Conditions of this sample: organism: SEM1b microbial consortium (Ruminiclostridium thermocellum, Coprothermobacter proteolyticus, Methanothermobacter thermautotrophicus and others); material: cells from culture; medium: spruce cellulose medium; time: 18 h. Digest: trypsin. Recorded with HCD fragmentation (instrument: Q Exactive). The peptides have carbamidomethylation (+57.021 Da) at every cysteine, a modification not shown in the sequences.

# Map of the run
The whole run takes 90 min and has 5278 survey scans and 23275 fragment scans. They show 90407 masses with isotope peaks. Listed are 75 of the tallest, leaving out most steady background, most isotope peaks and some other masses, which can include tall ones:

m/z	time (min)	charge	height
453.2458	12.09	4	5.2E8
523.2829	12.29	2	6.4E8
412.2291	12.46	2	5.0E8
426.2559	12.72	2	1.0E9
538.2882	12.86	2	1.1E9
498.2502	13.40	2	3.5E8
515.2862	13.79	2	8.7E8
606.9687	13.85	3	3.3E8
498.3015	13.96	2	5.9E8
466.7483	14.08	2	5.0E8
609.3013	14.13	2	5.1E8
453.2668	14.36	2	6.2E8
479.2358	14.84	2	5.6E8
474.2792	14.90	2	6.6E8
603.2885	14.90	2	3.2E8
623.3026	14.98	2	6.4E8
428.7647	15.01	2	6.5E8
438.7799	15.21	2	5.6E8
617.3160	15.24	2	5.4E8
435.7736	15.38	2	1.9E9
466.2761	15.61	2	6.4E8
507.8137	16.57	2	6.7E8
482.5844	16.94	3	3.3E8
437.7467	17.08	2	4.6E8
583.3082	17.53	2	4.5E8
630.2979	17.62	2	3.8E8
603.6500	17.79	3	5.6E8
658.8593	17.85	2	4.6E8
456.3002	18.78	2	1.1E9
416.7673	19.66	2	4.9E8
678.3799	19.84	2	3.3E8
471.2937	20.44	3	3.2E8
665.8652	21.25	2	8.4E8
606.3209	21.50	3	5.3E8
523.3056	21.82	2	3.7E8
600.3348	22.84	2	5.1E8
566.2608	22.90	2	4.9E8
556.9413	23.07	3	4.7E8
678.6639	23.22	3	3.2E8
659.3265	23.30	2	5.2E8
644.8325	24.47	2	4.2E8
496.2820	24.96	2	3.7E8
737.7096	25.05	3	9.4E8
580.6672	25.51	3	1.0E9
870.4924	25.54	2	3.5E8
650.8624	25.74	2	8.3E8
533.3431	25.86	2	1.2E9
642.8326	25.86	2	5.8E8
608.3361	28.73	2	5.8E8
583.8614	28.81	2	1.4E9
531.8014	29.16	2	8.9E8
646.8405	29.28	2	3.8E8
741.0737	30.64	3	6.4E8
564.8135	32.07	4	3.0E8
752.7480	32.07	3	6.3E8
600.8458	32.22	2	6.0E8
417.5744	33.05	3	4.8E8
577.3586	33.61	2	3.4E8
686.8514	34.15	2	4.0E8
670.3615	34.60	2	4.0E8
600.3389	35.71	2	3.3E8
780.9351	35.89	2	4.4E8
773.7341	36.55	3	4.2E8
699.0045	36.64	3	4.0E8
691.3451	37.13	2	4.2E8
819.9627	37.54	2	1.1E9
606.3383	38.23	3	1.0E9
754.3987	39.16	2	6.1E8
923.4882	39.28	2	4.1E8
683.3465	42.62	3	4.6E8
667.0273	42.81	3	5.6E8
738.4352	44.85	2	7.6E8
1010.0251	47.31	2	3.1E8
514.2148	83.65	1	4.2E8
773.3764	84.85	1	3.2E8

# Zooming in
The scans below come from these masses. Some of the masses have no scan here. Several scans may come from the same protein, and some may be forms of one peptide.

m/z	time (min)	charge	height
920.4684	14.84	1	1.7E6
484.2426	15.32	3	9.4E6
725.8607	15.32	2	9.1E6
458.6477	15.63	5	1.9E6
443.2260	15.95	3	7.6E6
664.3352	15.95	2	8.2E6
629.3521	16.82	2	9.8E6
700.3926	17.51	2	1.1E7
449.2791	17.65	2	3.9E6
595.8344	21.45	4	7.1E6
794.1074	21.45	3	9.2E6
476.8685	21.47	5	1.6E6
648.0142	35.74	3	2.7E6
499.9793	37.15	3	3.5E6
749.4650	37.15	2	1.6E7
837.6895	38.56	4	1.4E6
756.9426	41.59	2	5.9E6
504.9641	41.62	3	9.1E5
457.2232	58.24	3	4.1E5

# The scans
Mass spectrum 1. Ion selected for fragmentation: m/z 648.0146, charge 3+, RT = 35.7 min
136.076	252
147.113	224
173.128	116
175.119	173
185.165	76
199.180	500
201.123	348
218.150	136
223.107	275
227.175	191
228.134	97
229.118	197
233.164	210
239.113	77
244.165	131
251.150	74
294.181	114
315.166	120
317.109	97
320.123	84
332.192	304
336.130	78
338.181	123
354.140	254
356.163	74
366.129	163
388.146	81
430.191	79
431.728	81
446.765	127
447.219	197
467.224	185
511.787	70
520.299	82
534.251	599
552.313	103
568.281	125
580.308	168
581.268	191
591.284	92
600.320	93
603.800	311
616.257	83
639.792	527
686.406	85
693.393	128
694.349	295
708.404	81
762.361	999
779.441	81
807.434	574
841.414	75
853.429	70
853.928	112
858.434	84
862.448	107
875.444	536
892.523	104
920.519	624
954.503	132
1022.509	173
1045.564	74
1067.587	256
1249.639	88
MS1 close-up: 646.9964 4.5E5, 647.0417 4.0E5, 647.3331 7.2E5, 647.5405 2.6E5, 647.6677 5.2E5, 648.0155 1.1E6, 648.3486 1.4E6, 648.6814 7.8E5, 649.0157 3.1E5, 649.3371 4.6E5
Best hit: ILSEHLNLFIDLSDNAK (99%)
Source protein: DNA-directed RNA polymerase subunit alpha (rpoA, A3DJK1, Acetivibrio thermocellus)
Marked peaks: y1 (147.113); a2 (199.180); y2-NH3 (201.123); y2 (218.150); b2 (227.175); int(LN) (228.134); int(ID) (229.118); int(HL) (251.150); y3-NH3 (315.166); int(SDN) (317.109); y3 (332.192); int(SEH-H2O) (336.130); int(SEH) (354.140); int(SDNA) (388.146); y4-NH3 (430.191); y4 (447.219); int(LSEH) (467.224); y5 (534.251); a5 (552.313); b5 (580.308); b6 (693.393); y7 (762.361); a7 (779.441); b7 (807.434); y15 2+ (858.434); y8 (875.444); a8 (892.523); b8 (920.519); y9 (1022.509); b9 (1067.587); y11 (1249.639)

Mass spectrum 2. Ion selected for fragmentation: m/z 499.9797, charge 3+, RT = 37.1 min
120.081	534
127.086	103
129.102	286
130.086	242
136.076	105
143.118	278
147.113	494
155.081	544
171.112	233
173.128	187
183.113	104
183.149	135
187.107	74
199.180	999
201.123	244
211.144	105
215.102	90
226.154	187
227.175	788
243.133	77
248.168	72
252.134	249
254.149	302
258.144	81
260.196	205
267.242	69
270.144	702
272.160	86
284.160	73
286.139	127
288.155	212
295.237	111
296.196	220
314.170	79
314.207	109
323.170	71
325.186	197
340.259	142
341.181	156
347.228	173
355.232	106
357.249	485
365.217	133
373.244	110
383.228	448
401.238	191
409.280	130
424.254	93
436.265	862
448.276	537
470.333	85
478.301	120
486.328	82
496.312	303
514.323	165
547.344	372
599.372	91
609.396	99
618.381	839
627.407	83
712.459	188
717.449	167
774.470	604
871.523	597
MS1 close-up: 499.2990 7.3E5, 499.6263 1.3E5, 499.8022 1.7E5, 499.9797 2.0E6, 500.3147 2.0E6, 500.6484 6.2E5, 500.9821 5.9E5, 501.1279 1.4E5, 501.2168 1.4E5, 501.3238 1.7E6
Best hit: ILLSSLPGVAVTSIK (99%)
Source protein: DNA-directed RNA polymerase subunit alpha (rpoA, A3DJK1, Acetivibrio thermocellus)
Marked peaks: int(PG-CO) (127.086); y1-H2O (129.102); y1-NH3 (130.086); int(VA-CO) (143.118); y1 (147.113); int(PG) (155.081); int(VA) (171.112); int(LS-CO) (173.128); int(LS-H2O) (183.113); int(LP-CO) (183.149); a2 (199.180); int(LS) (201.123); int(LP) (211.144); b2 (227.175); int(PGV) (254.149); y2 (260.196); int(LSS-H2O) (270.144); int(AVT) (272.160); int(LSS) (288.155); int(LLS-H2O) (296.196); int(LLS) (314.207); int(PGVA) (325.186); b3 (340.259); y3 (347.228); int(LLSS) (401.238); b4-H2O (409.280); int(PGVAV) (424.254); y9 2+ (436.265); y4 (448.276); a5 (486.328); b5-H2O (496.312); b5 (514.323); y5 (547.344); b6-H2O (609.396); y6 (618.381); b6 (627.407); y7 (717.449); y8 (774.470); y9 (871.523)

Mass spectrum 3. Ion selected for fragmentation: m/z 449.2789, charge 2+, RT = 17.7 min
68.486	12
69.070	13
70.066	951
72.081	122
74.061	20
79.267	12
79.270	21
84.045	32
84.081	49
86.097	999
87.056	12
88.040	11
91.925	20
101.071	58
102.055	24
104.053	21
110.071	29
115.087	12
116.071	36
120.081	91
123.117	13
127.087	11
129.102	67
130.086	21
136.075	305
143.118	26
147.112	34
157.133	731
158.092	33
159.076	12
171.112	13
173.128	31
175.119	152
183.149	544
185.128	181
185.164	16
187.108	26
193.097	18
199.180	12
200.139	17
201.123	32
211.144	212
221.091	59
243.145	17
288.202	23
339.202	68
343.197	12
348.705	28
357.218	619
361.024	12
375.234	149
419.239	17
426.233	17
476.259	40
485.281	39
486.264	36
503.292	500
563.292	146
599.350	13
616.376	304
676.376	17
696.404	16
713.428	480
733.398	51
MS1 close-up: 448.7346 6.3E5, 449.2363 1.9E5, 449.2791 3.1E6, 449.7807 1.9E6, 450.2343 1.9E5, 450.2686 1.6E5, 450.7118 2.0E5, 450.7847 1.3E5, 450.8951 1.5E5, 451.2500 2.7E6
Best hit: ALPLQSIR (99%)
Source protein: Histidinol-phosphate aminotransferase (hisC, A3DD16, Acetivibrio thermocellus)
Marked peaks: P immonium (70.066); Q-NH3 immonium (84.045); L/I immonium (86.097); Q immonium (101.071); a2 (157.133); y1-NH3 (158.092); int(SI-CO) (173.128); y1 (175.119); int(LP-CO) (183.149); b2 (185.128); int(SI) (201.123); int(LP) (211.144); y4-H2O 2+ (243.145); y2 (288.202); int(PLQ) (339.202); y6-NH3 2+ (348.705); y6 2+ (357.218); y3 (375.234); int(PLQS) (426.233); y4-H2O (485.281); y4-NH3 (486.264); y4 (503.292); y5-NH3 (599.350); y5 (616.376); y6-NH3 (696.404); y6 (713.428)

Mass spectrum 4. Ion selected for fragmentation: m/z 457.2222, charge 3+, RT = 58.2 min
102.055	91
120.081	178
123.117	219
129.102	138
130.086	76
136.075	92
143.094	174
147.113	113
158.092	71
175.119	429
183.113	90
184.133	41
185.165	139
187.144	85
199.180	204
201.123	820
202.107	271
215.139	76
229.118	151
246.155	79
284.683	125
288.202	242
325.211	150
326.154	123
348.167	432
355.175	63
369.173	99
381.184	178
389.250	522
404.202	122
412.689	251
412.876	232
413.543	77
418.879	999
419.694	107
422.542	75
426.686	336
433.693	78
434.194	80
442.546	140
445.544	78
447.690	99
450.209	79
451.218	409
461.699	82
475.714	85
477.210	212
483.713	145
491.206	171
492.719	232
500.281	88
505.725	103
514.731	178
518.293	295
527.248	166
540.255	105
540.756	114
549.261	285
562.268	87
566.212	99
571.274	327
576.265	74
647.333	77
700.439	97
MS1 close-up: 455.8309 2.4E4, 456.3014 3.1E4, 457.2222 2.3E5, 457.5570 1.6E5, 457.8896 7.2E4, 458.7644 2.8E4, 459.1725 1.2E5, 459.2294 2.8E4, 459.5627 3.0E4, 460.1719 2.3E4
Best hit: DLIETIEETLR with a calcium ion in place of two protons (+37.947 Da); the site is not settled (90%)
Source protein: Toxic anion resistance family protein (Cst_c05840, L7VM90, Thermoclostridium stercorarium)
Marked peaks: E immonium (102.055); y1-NH3 (158.092); y1 (175.119); a2 (201.123); b2 (229.118); y2 (288.202); y9 3+ (381.184); y3 (389.250); y10 3+ (418.879); y7 2+ (450.209); precursor-H2O 3+ (451.218); y4-H2O (500.281); y8-H2O 2+ (505.725); y8 2+ (514.731); y4 (518.293); y9-H2O 2+ (562.268); y9 2+ (571.274)

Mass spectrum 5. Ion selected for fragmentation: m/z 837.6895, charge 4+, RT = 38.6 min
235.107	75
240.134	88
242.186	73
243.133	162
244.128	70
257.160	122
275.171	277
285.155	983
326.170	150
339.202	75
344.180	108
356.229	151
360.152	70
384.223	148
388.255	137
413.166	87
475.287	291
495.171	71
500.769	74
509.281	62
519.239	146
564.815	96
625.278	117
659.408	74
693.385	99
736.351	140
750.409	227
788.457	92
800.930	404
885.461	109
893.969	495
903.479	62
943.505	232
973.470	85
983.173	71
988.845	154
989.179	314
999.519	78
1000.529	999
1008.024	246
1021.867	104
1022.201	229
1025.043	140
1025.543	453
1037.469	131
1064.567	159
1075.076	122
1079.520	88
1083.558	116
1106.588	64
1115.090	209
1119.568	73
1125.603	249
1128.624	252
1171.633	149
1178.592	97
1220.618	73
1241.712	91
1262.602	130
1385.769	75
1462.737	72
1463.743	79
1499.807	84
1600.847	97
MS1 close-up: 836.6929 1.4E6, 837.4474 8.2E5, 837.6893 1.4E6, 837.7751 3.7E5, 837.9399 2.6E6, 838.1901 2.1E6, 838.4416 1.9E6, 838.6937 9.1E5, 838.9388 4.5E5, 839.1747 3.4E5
Best hit: VGQVTDYDKLTLEVWTNGSIKPDEAISLGAK (99%)
Source protein: DNA-directed RNA polymerase subunit alpha (rpoA, A3DJK1, Acetivibrio thermocellus)
Marked peaks: int(KL) (242.186); int(LE) (243.133); int(DK) (244.128); a3 (257.160); y3 (275.171); b3 (285.155); int(TLE-H2O) (326.170); int(TLE) (344.180); a4 (356.229); int(TNGS) (360.152); b4 (384.223); y4 (388.255); int(PDEA) (413.166); y5 (475.287); int(TDYD) (495.171); y10 2+ (500.769); y11 2+ (564.815); y7 (659.408); y14 2+ (693.385); y15 2+ (750.409); y8 (788.457); y16 2+ (800.930); y9-H2O (885.461); y17 2+ (893.969); y9 (903.479); y18 2+ (943.505); y27 3+ (988.845); y27 3+ isotope (989.179); y19-NH3 2+ (999.519); y10 (1000.529); y19 2+ (1008.024); y28 3+ (1021.867); y28 3+ isotope (1022.201); y20 2+ (1064.567); y30 3+ (1083.558); y21 2+ (1115.090); b10 (1119.568); y11 (1128.624); y22 2+ (1171.633); b11 (1220.618); y12 (1241.712); y14 (1385.769); b13 (1462.737); b13 isotope (1463.743); y15 (1499.807); y16 (1600.847)

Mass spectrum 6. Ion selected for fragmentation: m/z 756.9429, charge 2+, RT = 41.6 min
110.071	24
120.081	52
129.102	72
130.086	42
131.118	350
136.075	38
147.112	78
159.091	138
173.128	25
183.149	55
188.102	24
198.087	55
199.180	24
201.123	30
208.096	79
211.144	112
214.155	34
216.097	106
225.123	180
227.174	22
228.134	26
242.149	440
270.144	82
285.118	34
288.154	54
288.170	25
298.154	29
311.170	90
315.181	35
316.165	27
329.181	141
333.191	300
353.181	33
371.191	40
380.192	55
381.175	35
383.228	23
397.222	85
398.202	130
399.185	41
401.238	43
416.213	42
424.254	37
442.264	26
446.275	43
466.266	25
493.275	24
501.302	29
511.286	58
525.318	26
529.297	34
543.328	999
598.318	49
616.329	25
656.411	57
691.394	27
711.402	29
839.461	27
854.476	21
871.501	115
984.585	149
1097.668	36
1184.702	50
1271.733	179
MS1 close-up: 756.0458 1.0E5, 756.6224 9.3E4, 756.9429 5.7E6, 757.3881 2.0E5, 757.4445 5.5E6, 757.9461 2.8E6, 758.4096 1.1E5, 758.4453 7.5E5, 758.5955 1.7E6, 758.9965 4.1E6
Best hit: IQSSILNTIPLWK (99%)
Source protein: Toxic anion resistance family protein (Cst_c05840, L7VM90, Thermoclostridium stercorarium)
Marked peaks: y1-H2O (129.102); y1-NH3 (130.086); y1 (147.112); W immonium (159.091); int(SI-CO) (173.128); int(IP-CO) (183.149); int(QS-CO) (188.102); int(QS-H2O) (198.087); int(IL-CO) (199.180); int(SI) (201.123); int(IP) (211.144); a2 (214.155); int(QS) (216.097); b2-NH3 (225.123); int(IL) (227.174); int(LN) (228.134); b2 (242.149); int(SSI-H2O) (270.144); int(SSI) (288.154); b3-H2O (311.170); y2-H2O (315.181); y2-NH3 (316.165); b3 (329.181); y2 (333.191); int(PLW) (397.222); b4-H2O (398.202); b4-NH3 (399.185); int(SSIL) (401.238); b4 (416.213); int(ILNT) (442.264); y3 (446.275); a5 (501.302); b5-H2O (511.286); y4-H2O (525.318); b5 (529.297); y4 (543.328); y5 (656.411); y12-H2O 2+ (691.394); b8-H2O (839.461); y7-NH3 (854.476); y7 (871.501); y8 (984.585); y9 (1097.668); y10 (1184.702); y11 (1271.733)

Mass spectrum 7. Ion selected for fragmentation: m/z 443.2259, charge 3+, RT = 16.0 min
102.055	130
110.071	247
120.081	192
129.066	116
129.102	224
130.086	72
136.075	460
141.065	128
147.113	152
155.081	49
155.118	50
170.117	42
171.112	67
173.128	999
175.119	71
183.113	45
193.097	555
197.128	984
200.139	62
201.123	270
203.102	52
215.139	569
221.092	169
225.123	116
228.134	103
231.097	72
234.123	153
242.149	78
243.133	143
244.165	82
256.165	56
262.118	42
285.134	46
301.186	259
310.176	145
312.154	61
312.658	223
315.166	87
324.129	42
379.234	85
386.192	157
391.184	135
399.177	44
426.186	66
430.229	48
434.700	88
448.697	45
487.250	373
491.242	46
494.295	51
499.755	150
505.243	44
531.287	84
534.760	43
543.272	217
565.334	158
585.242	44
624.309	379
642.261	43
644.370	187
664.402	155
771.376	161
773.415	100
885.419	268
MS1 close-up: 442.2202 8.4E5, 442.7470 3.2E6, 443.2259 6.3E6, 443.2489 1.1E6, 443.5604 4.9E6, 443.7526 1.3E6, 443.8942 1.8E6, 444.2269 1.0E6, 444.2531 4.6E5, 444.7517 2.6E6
Best hit: ELSLNFHGEGPK (99%)
Source protein: DNA-directed RNA polymerase subunit alpha (rpoA, A3DJK1, Acetivibrio thermocellus)
Marked peaks: a1 (102.055); H immonium (110.071); F immonium (120.081); y1-H2O (129.102); y1-NH3 (130.086); y1 (147.113); a2 (215.139); b2-H2O (225.123); b2 (243.133); y2 (244.165); y3 (301.186); b3-H2O (312.154); y6 2+ (312.658); int(SLN) (315.166); int(HGE) (324.129); y7 2+ (386.192); int(NFH) (399.177); y4 (430.229); y8-NH3 2+ (434.700); y5 (487.250); y9-NH3 2+ (491.242); y9 2+ (499.755); b9-H2O 2+ (505.243); y10-NH3 2+ (534.760); y10 2+ (543.272); y6 (624.309); y7 (771.376); y8 (885.419)

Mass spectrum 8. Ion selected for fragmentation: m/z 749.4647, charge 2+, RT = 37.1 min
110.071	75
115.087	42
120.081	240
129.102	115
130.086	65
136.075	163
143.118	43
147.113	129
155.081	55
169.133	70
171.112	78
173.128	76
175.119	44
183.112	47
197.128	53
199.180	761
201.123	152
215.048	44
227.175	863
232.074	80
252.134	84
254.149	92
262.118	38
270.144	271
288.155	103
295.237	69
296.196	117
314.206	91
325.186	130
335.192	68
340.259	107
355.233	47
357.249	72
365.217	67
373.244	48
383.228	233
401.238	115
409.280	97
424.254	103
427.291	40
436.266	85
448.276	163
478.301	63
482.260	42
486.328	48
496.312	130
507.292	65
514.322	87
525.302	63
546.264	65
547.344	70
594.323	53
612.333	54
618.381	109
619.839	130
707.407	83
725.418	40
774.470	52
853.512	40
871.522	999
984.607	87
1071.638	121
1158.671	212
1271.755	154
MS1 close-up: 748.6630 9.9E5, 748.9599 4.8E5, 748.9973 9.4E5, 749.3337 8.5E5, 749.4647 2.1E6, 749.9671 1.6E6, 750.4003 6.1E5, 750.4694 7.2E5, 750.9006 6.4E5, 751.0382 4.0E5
Same neutral mass as scan 2, in a different charge state and at about the same time. The peaks in common include that scan's b5, y1, y4, y5, y6, y8, y9 and y9 2+.
Best hit: ILLSSLPGVAVTSIK (99%)
Source protein: DNA-directed RNA polymerase subunit alpha (rpoA, A3DJK1, Acetivibrio thermocellus)
Marked peaks: y1-H2O (129.102); y1-NH3 (130.086); int(VA-CO) (143.118); y1 (147.113); int(PG) (155.081); int(VA) (171.112); int(LS-CO) (173.128); int(LS-H2O) (183.112); a2 (199.180); int(LS) (201.123); b2 (227.175); int(PGV) (254.149); int(LSS-H2O) (270.144); int(LSS) (288.155); int(LLS-H2O) (296.196); int(LLS) (314.206); int(PGVA) (325.186); b3 (340.259); int(LLSS) (401.238); b4-H2O (409.280); int(PGVAV) (424.254); b4 (427.291); y9 2+ (436.266); y4 (448.276); a5 (486.328); b5-H2O (496.312); b5 (514.322); int(PGVAVT) (525.302); y5 (547.344); y6 (618.381); y8 (774.470); y9-H2O (853.512); y9 (871.522); y10 (984.607); y11 (1071.638); y12 (1158.671); y13 (1271.755)

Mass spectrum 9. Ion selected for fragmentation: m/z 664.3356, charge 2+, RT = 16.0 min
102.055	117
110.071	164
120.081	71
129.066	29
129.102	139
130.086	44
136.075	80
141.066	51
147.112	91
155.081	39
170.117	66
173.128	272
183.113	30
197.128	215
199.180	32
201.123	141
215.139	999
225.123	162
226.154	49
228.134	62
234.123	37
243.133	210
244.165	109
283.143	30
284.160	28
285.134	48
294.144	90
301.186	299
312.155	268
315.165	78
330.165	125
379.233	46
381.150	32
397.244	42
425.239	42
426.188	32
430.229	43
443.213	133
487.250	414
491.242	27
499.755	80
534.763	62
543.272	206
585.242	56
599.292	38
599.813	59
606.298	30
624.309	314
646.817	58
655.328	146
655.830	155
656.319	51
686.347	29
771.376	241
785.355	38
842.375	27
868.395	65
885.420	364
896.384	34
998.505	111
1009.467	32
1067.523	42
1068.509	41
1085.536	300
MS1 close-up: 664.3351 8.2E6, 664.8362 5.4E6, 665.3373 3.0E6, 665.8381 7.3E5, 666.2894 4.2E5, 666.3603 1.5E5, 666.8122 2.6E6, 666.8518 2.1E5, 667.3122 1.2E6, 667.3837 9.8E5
Same neutral mass as scan 7, in a different charge state and at about the same time. Shared peaks include scan 7's y3, y4, y5, y6, y7, y8, y9 2+ and y10 2+.
Best hit: ELSLNFHGEGPK (99%)
Source protein: DNA-directed RNA polymerase subunit alpha (rpoA, A3DJK1, Acetivibrio thermocellus)
Marked peaks: a1 (102.055); H immonium (110.071); F immonium (120.081); y1-H2O (129.102); y1-NH3 (130.086); y1 (147.112); int(GP) (155.081); int(LS-CO) (173.128); int(LS-H2O) (183.113); int(LS) (201.123); a2 (215.139); b2-H2O (225.123); y2-H2O (226.154); int(LN) (228.134); b2 (243.133); y2 (244.165); y3-NH3 (284.160); int(FH) (285.134); y3 (301.186); b3-H2O (312.155); int(SLN) (315.165); b3 (330.165); int(HGEG) (381.150); b4-H2O (425.239); y4 (430.229); y8 2+ (443.213); y5 (487.250); y9-NH3 2+ (491.242); y9 2+ (499.755); y10-NH3 2+ (534.763); y10 2+ (543.272); y11 2+ (599.813); y6-H2O (606.298); y6 (624.309); precursor-H2O 2+ (655.328); precursor-H2O 2+ isotope (655.830); b6-H2O (686.347); y7 (771.376); y8-NH3 (868.395); y8 (885.420); y9 (998.505); b9-H2O (1009.467); y10-H2O (1067.523); y10-NH3 (1068.509); y10 (1085.536)

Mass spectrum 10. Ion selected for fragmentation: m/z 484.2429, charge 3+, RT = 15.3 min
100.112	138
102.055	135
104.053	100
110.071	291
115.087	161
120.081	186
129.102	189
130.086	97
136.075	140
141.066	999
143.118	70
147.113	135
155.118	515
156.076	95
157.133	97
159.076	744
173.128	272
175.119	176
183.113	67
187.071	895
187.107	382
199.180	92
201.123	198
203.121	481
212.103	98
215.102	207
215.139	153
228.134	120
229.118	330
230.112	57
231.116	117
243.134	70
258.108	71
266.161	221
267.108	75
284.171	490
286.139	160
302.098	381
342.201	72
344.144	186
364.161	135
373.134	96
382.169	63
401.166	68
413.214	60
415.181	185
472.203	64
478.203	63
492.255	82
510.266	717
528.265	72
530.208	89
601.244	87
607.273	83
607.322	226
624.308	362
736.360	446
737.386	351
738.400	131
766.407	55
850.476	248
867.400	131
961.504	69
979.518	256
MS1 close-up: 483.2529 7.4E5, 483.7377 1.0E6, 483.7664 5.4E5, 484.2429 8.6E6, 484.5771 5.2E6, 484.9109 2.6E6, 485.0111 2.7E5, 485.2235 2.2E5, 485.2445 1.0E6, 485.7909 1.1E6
Best hit: ADADVEILNPEHK (99%)
Source protein: DNA-directed RNA polymerase subunit alpha (rpoA, A3DJK1, Acetivibrio thermocellus)
Marked peaks: E immonium (102.055); H immonium (110.071); y1-H2O (129.102); y1-NH3 (130.086); y1 (147.113); a2 (159.076); b2 (187.071); a3 (230.112); b3 (258.108); y2-H2O (266.161); y2 (284.171); int(ADV) (286.139); int(DAD) (302.098); int(VEI) (342.201); int(DVE) (344.144); int(PEH) (364.161); b4 (373.134); int(DADV) (401.166); y3 (413.214); int(ADVE) (415.181); b5 (472.203); int(NPEH) (478.203); y4-H2O (492.255); y4 (510.266); b6 (601.244); y5 (624.308); y6 (737.386); y7 (850.476); y8-H2O (961.504); y8 (979.518)

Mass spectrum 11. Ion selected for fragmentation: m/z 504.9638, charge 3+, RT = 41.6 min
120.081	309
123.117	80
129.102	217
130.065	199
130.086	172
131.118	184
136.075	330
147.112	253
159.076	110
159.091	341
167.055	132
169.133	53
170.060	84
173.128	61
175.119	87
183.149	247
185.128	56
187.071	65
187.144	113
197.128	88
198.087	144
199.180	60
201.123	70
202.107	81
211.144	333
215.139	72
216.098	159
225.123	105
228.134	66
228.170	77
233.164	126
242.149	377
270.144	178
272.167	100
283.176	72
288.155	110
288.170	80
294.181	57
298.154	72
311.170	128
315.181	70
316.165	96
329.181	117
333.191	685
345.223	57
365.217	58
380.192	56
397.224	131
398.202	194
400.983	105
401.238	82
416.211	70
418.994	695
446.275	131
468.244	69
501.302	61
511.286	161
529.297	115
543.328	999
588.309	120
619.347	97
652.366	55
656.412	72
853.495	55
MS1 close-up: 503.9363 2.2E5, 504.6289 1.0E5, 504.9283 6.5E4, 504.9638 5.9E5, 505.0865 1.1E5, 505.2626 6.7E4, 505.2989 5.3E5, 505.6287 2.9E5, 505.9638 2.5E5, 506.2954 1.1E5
Same neutral mass as scan 6, at another charge and at about the same time. Recurring here: scan 6's b3, b4, b5, y1, y2, y3, y4 and y5.
Best hit: IQSSILNTIPLWK (99%)
Source protein: Toxic anion resistance family protein (Cst_c05840, L7VM90, Thermoclostridium stercorarium)
Marked peaks: y1-H2O (129.102); y1-NH3 (130.086); y1 (147.112); W immonium (159.091); int(SI-CO) (173.128); int(IP-CO) (183.149); int(TI-CO) (187.144); int(TI-H2O) (197.128); int(QS-H2O) (198.087); int(SI) (201.123); int(IP) (211.144); int(TI) (215.139); int(QS) (216.098); b2-NH3 (225.123); int(LN) (228.134); b2 (242.149); int(SSI-H2O) (270.144); y4 2+ (272.167); int(SSI) (288.155); b3-H2O (311.170); y2-H2O (315.181); y2-NH3 (316.165); b3 (329.181); y2 (333.191); int(PLW) (397.224); b4-H2O (398.202); int(SSIL) (401.238); b4 (416.211); y3 (446.275); a5 (501.302); b5-H2O (511.286); b5 (529.297); y4 (543.328); y5 (656.412); y7-H2O (853.495)

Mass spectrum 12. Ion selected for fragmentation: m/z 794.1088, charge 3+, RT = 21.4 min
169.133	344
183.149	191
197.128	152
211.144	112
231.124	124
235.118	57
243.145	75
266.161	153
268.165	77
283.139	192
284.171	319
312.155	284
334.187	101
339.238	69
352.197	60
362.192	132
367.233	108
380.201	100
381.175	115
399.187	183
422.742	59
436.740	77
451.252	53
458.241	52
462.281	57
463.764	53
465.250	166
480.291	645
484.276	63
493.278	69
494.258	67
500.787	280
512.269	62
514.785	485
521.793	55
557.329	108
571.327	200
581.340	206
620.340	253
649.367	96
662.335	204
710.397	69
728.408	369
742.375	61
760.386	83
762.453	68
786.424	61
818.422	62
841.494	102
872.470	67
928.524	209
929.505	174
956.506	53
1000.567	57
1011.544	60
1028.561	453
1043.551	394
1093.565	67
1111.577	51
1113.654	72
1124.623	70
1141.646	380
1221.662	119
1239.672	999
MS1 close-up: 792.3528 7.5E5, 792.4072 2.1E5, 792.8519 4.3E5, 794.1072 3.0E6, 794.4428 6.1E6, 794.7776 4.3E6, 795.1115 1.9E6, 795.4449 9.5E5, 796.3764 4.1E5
Best hit: NKHPGQPIGVIPVDSIFTPVHK (99%)
Source protein: DNA-directed RNA polymerase subunit alpha (rpoA, A3DJK1, Acetivibrio thermocellus)
Marked peaks: int(PV-CO) (169.133); int(PI-CO) (183.149); int(PV) (197.128); int(PI) (211.144); int(HP) (235.118); b2 (243.145); y2-H2O (266.161); int(PIG) (268.165); int(PGQ) (283.139); y2 (284.171); int(PVD) (312.155); int(PVH) (334.187); b3-H2O (362.192); int(PIGV) (367.233); b3 (380.201); int(PVDS) (399.187); b8 2+ (436.740); y4-H2O (462.281); b9 2+ (465.250); y4 (480.291); int(PGQPI) (493.278); int(PVDSI) (512.269); b10 2+ (514.785); b11 2+ (571.327); y5 (581.340); y11 2+ (620.340); b6 (662.335); y6-H2O (710.397); y6 (728.408); y7 (841.494); b8 (872.470); y8 (928.524); a10 (1000.567); b10-NH3 (1011.544); b10 (1028.561); y9 (1043.551); a11 (1113.654); b11-NH3 (1124.623); b11 (1141.646); b12-NH3 (1221.662); y11 (1239.672)

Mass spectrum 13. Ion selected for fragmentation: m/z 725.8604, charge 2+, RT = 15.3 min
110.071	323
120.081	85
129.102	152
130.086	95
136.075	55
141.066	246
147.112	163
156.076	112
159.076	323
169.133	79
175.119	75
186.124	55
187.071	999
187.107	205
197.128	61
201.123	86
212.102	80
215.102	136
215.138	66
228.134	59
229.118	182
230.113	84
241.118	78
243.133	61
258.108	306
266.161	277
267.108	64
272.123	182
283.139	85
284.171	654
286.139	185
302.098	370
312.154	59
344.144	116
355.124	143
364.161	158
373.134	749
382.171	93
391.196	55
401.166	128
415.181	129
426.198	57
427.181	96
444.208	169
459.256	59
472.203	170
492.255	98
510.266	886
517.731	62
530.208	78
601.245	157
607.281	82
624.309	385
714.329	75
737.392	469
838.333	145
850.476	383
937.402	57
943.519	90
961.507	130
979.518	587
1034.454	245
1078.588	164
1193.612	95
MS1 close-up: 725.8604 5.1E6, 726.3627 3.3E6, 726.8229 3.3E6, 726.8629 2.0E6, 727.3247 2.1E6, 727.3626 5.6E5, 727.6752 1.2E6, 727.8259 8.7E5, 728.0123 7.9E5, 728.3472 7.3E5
The same neutral mass as scan 10, in a different charge state and at about the same time. Shared peaks include scan 10's b6, y1, y2, y4, y5, y6, y7 and y8.
Best hit: ADADVEILNPEHK (99%)
Source protein: DNA-directed RNA polymerase subunit alpha (rpoA, A3DJK1, Acetivibrio thermocellus)
Marked peaks: H immonium (110.071); y1-H2O (129.102); y1-NH3 (130.086); y1 (147.112); a2 (159.076); b2 (187.071); int(DV-CO) (187.107); int(VE-CO) (201.123); int(NP) (212.102); int(DV) (215.102); int(EI-CO) (215.138); int(LN) (228.134); int(VE) (229.118); a3 (230.113); int(EI) (243.133); b3 (258.108); y2-H2O (266.161); int(EH) (267.108); y2 (284.171); int(ADV) (286.139); int(DAD) (302.098); int(DVE) (344.144); b4-H2O (355.124); int(PEH) (364.161); b4 (373.134); int(DADV) (401.166); int(ADVE) (415.181); a5 (444.208); b5 (472.203); y4-H2O (492.255); y4 (510.266); b6 (601.245); y5-NH3 (607.281); y5 (624.309); b7 (714.329); y6 (737.392); y7 (850.476); y8-H2O (961.507); y8 (979.518); y9 (1078.588); y10 (1193.612)

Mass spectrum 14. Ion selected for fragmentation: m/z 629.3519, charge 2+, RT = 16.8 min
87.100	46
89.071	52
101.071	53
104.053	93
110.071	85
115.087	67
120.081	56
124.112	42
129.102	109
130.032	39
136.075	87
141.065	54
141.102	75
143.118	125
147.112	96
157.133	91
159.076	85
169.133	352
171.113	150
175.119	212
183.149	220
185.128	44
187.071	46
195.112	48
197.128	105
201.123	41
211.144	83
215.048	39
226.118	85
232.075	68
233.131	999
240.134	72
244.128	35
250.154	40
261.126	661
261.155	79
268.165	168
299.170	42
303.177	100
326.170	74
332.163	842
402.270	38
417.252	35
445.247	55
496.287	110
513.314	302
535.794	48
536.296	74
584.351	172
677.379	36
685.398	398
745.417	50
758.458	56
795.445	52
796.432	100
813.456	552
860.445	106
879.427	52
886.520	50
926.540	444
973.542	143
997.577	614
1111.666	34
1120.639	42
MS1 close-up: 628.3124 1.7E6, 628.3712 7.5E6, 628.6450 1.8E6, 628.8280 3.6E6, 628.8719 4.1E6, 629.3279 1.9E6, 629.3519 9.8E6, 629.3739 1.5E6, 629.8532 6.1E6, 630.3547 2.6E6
Best hit: M[Oxidation]IAIQTAPQIR (99%)
Source protein: Toxic anion resistance family protein (Cst_c05840, L7VM90, Thermoclostridium stercorarium)
Marked peaks: Q immonium (101.071); M immonium (104.053); int(IA-CO) (157.133); y1 (175.119); int(IA) (185.128); b2-CH4SO (197.128); int(PQ) (226.118); a2 (233.131); b2 (261.126); b3-CH4SO (268.165); b3 (332.163); a4 (417.252); b4 (445.247); y4-NH3 (496.287); y4 (513.314); y5 (584.351); y6 (685.398); y7-H2O (795.445); y7-NH3 (796.432); y7 (813.456); y8 (926.540); y9 (997.577)

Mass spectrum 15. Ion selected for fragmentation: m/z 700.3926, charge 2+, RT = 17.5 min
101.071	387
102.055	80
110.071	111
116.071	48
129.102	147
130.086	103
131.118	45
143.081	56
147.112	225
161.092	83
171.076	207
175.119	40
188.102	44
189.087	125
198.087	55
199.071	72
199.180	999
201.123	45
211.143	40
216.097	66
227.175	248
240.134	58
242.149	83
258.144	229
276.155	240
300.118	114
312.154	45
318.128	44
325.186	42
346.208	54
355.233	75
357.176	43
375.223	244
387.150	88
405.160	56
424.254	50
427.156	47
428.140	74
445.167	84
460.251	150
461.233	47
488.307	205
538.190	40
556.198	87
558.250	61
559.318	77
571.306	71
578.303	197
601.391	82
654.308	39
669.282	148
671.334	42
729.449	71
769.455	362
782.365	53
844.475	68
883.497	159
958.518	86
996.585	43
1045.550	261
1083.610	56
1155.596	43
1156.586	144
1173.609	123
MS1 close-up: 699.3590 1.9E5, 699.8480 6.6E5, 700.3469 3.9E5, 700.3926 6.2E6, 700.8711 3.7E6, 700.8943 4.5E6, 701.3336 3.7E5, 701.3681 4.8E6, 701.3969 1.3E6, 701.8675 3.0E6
Best hit: no confident match

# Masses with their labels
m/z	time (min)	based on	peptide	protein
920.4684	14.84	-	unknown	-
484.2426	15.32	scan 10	ADADVEILNPEHK	rpoA
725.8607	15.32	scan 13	ADADVEILNPEHK	rpoA
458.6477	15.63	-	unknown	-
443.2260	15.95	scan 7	ELSLNFHGEGPK	rpoA
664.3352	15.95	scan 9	ELSLNFHGEGPK	rpoA
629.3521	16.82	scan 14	M[Oxidation]IAIQTAPQIR	Toxic anion resistance family protein (L7VM90)
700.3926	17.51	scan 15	unknown	-
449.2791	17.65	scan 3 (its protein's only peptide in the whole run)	ALPLQSIR	hisC (rests on one peptide)
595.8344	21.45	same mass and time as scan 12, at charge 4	NKHPGQPIGVIPVDSIFTPVHK	rpoA
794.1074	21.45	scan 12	NKHPGQPIGVIPVDSIFTPVHK	rpoA
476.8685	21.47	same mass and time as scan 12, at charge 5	NKHPGQPIGVIPVDSIFTPVHK	rpoA
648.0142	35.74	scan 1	ILSEHLNLFIDLSDNAK	rpoA
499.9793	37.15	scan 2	ILLSSLPGVAVTSIK	rpoA
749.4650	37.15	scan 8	ILLSSLPGVAVTSIK	rpoA
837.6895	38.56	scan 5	VGQVTDYDKLTLEVWTNGSIKPDEAISLGAK	rpoA
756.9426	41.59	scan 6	IQSSILNTIPLWK	Toxic anion resistance family protein (L7VM90)
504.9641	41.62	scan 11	IQSSILNTIPLWK	Toxic anion resistance family protein (L7VM90)
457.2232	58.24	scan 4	DLIETIEETLR with a calcium ion in place of two protons (+37.947 Da) (unlocalised)	Toxic anion resistance family protein (L7VM90)

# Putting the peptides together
- Scans 1, 2, 5, 7, 8, 9, 10, 12 and 13: 6 peptides of DNA-directed RNA polymerase subunit alpha (rpoA, A3DJK1, Acetivibrio thermocellus). These scans cover residues 43-57, 84-95, 114-126, 154-175 and 185-232 of its 315 residues.
- Scans 4, 6, 11 and 14: 3 peptides of Toxic anion resistance family protein (Cst_c05840, L7VM90, Thermoclostridium stercorarium). These scans cover residues 228-238, 251-263 and 327-337 of its 370 residues.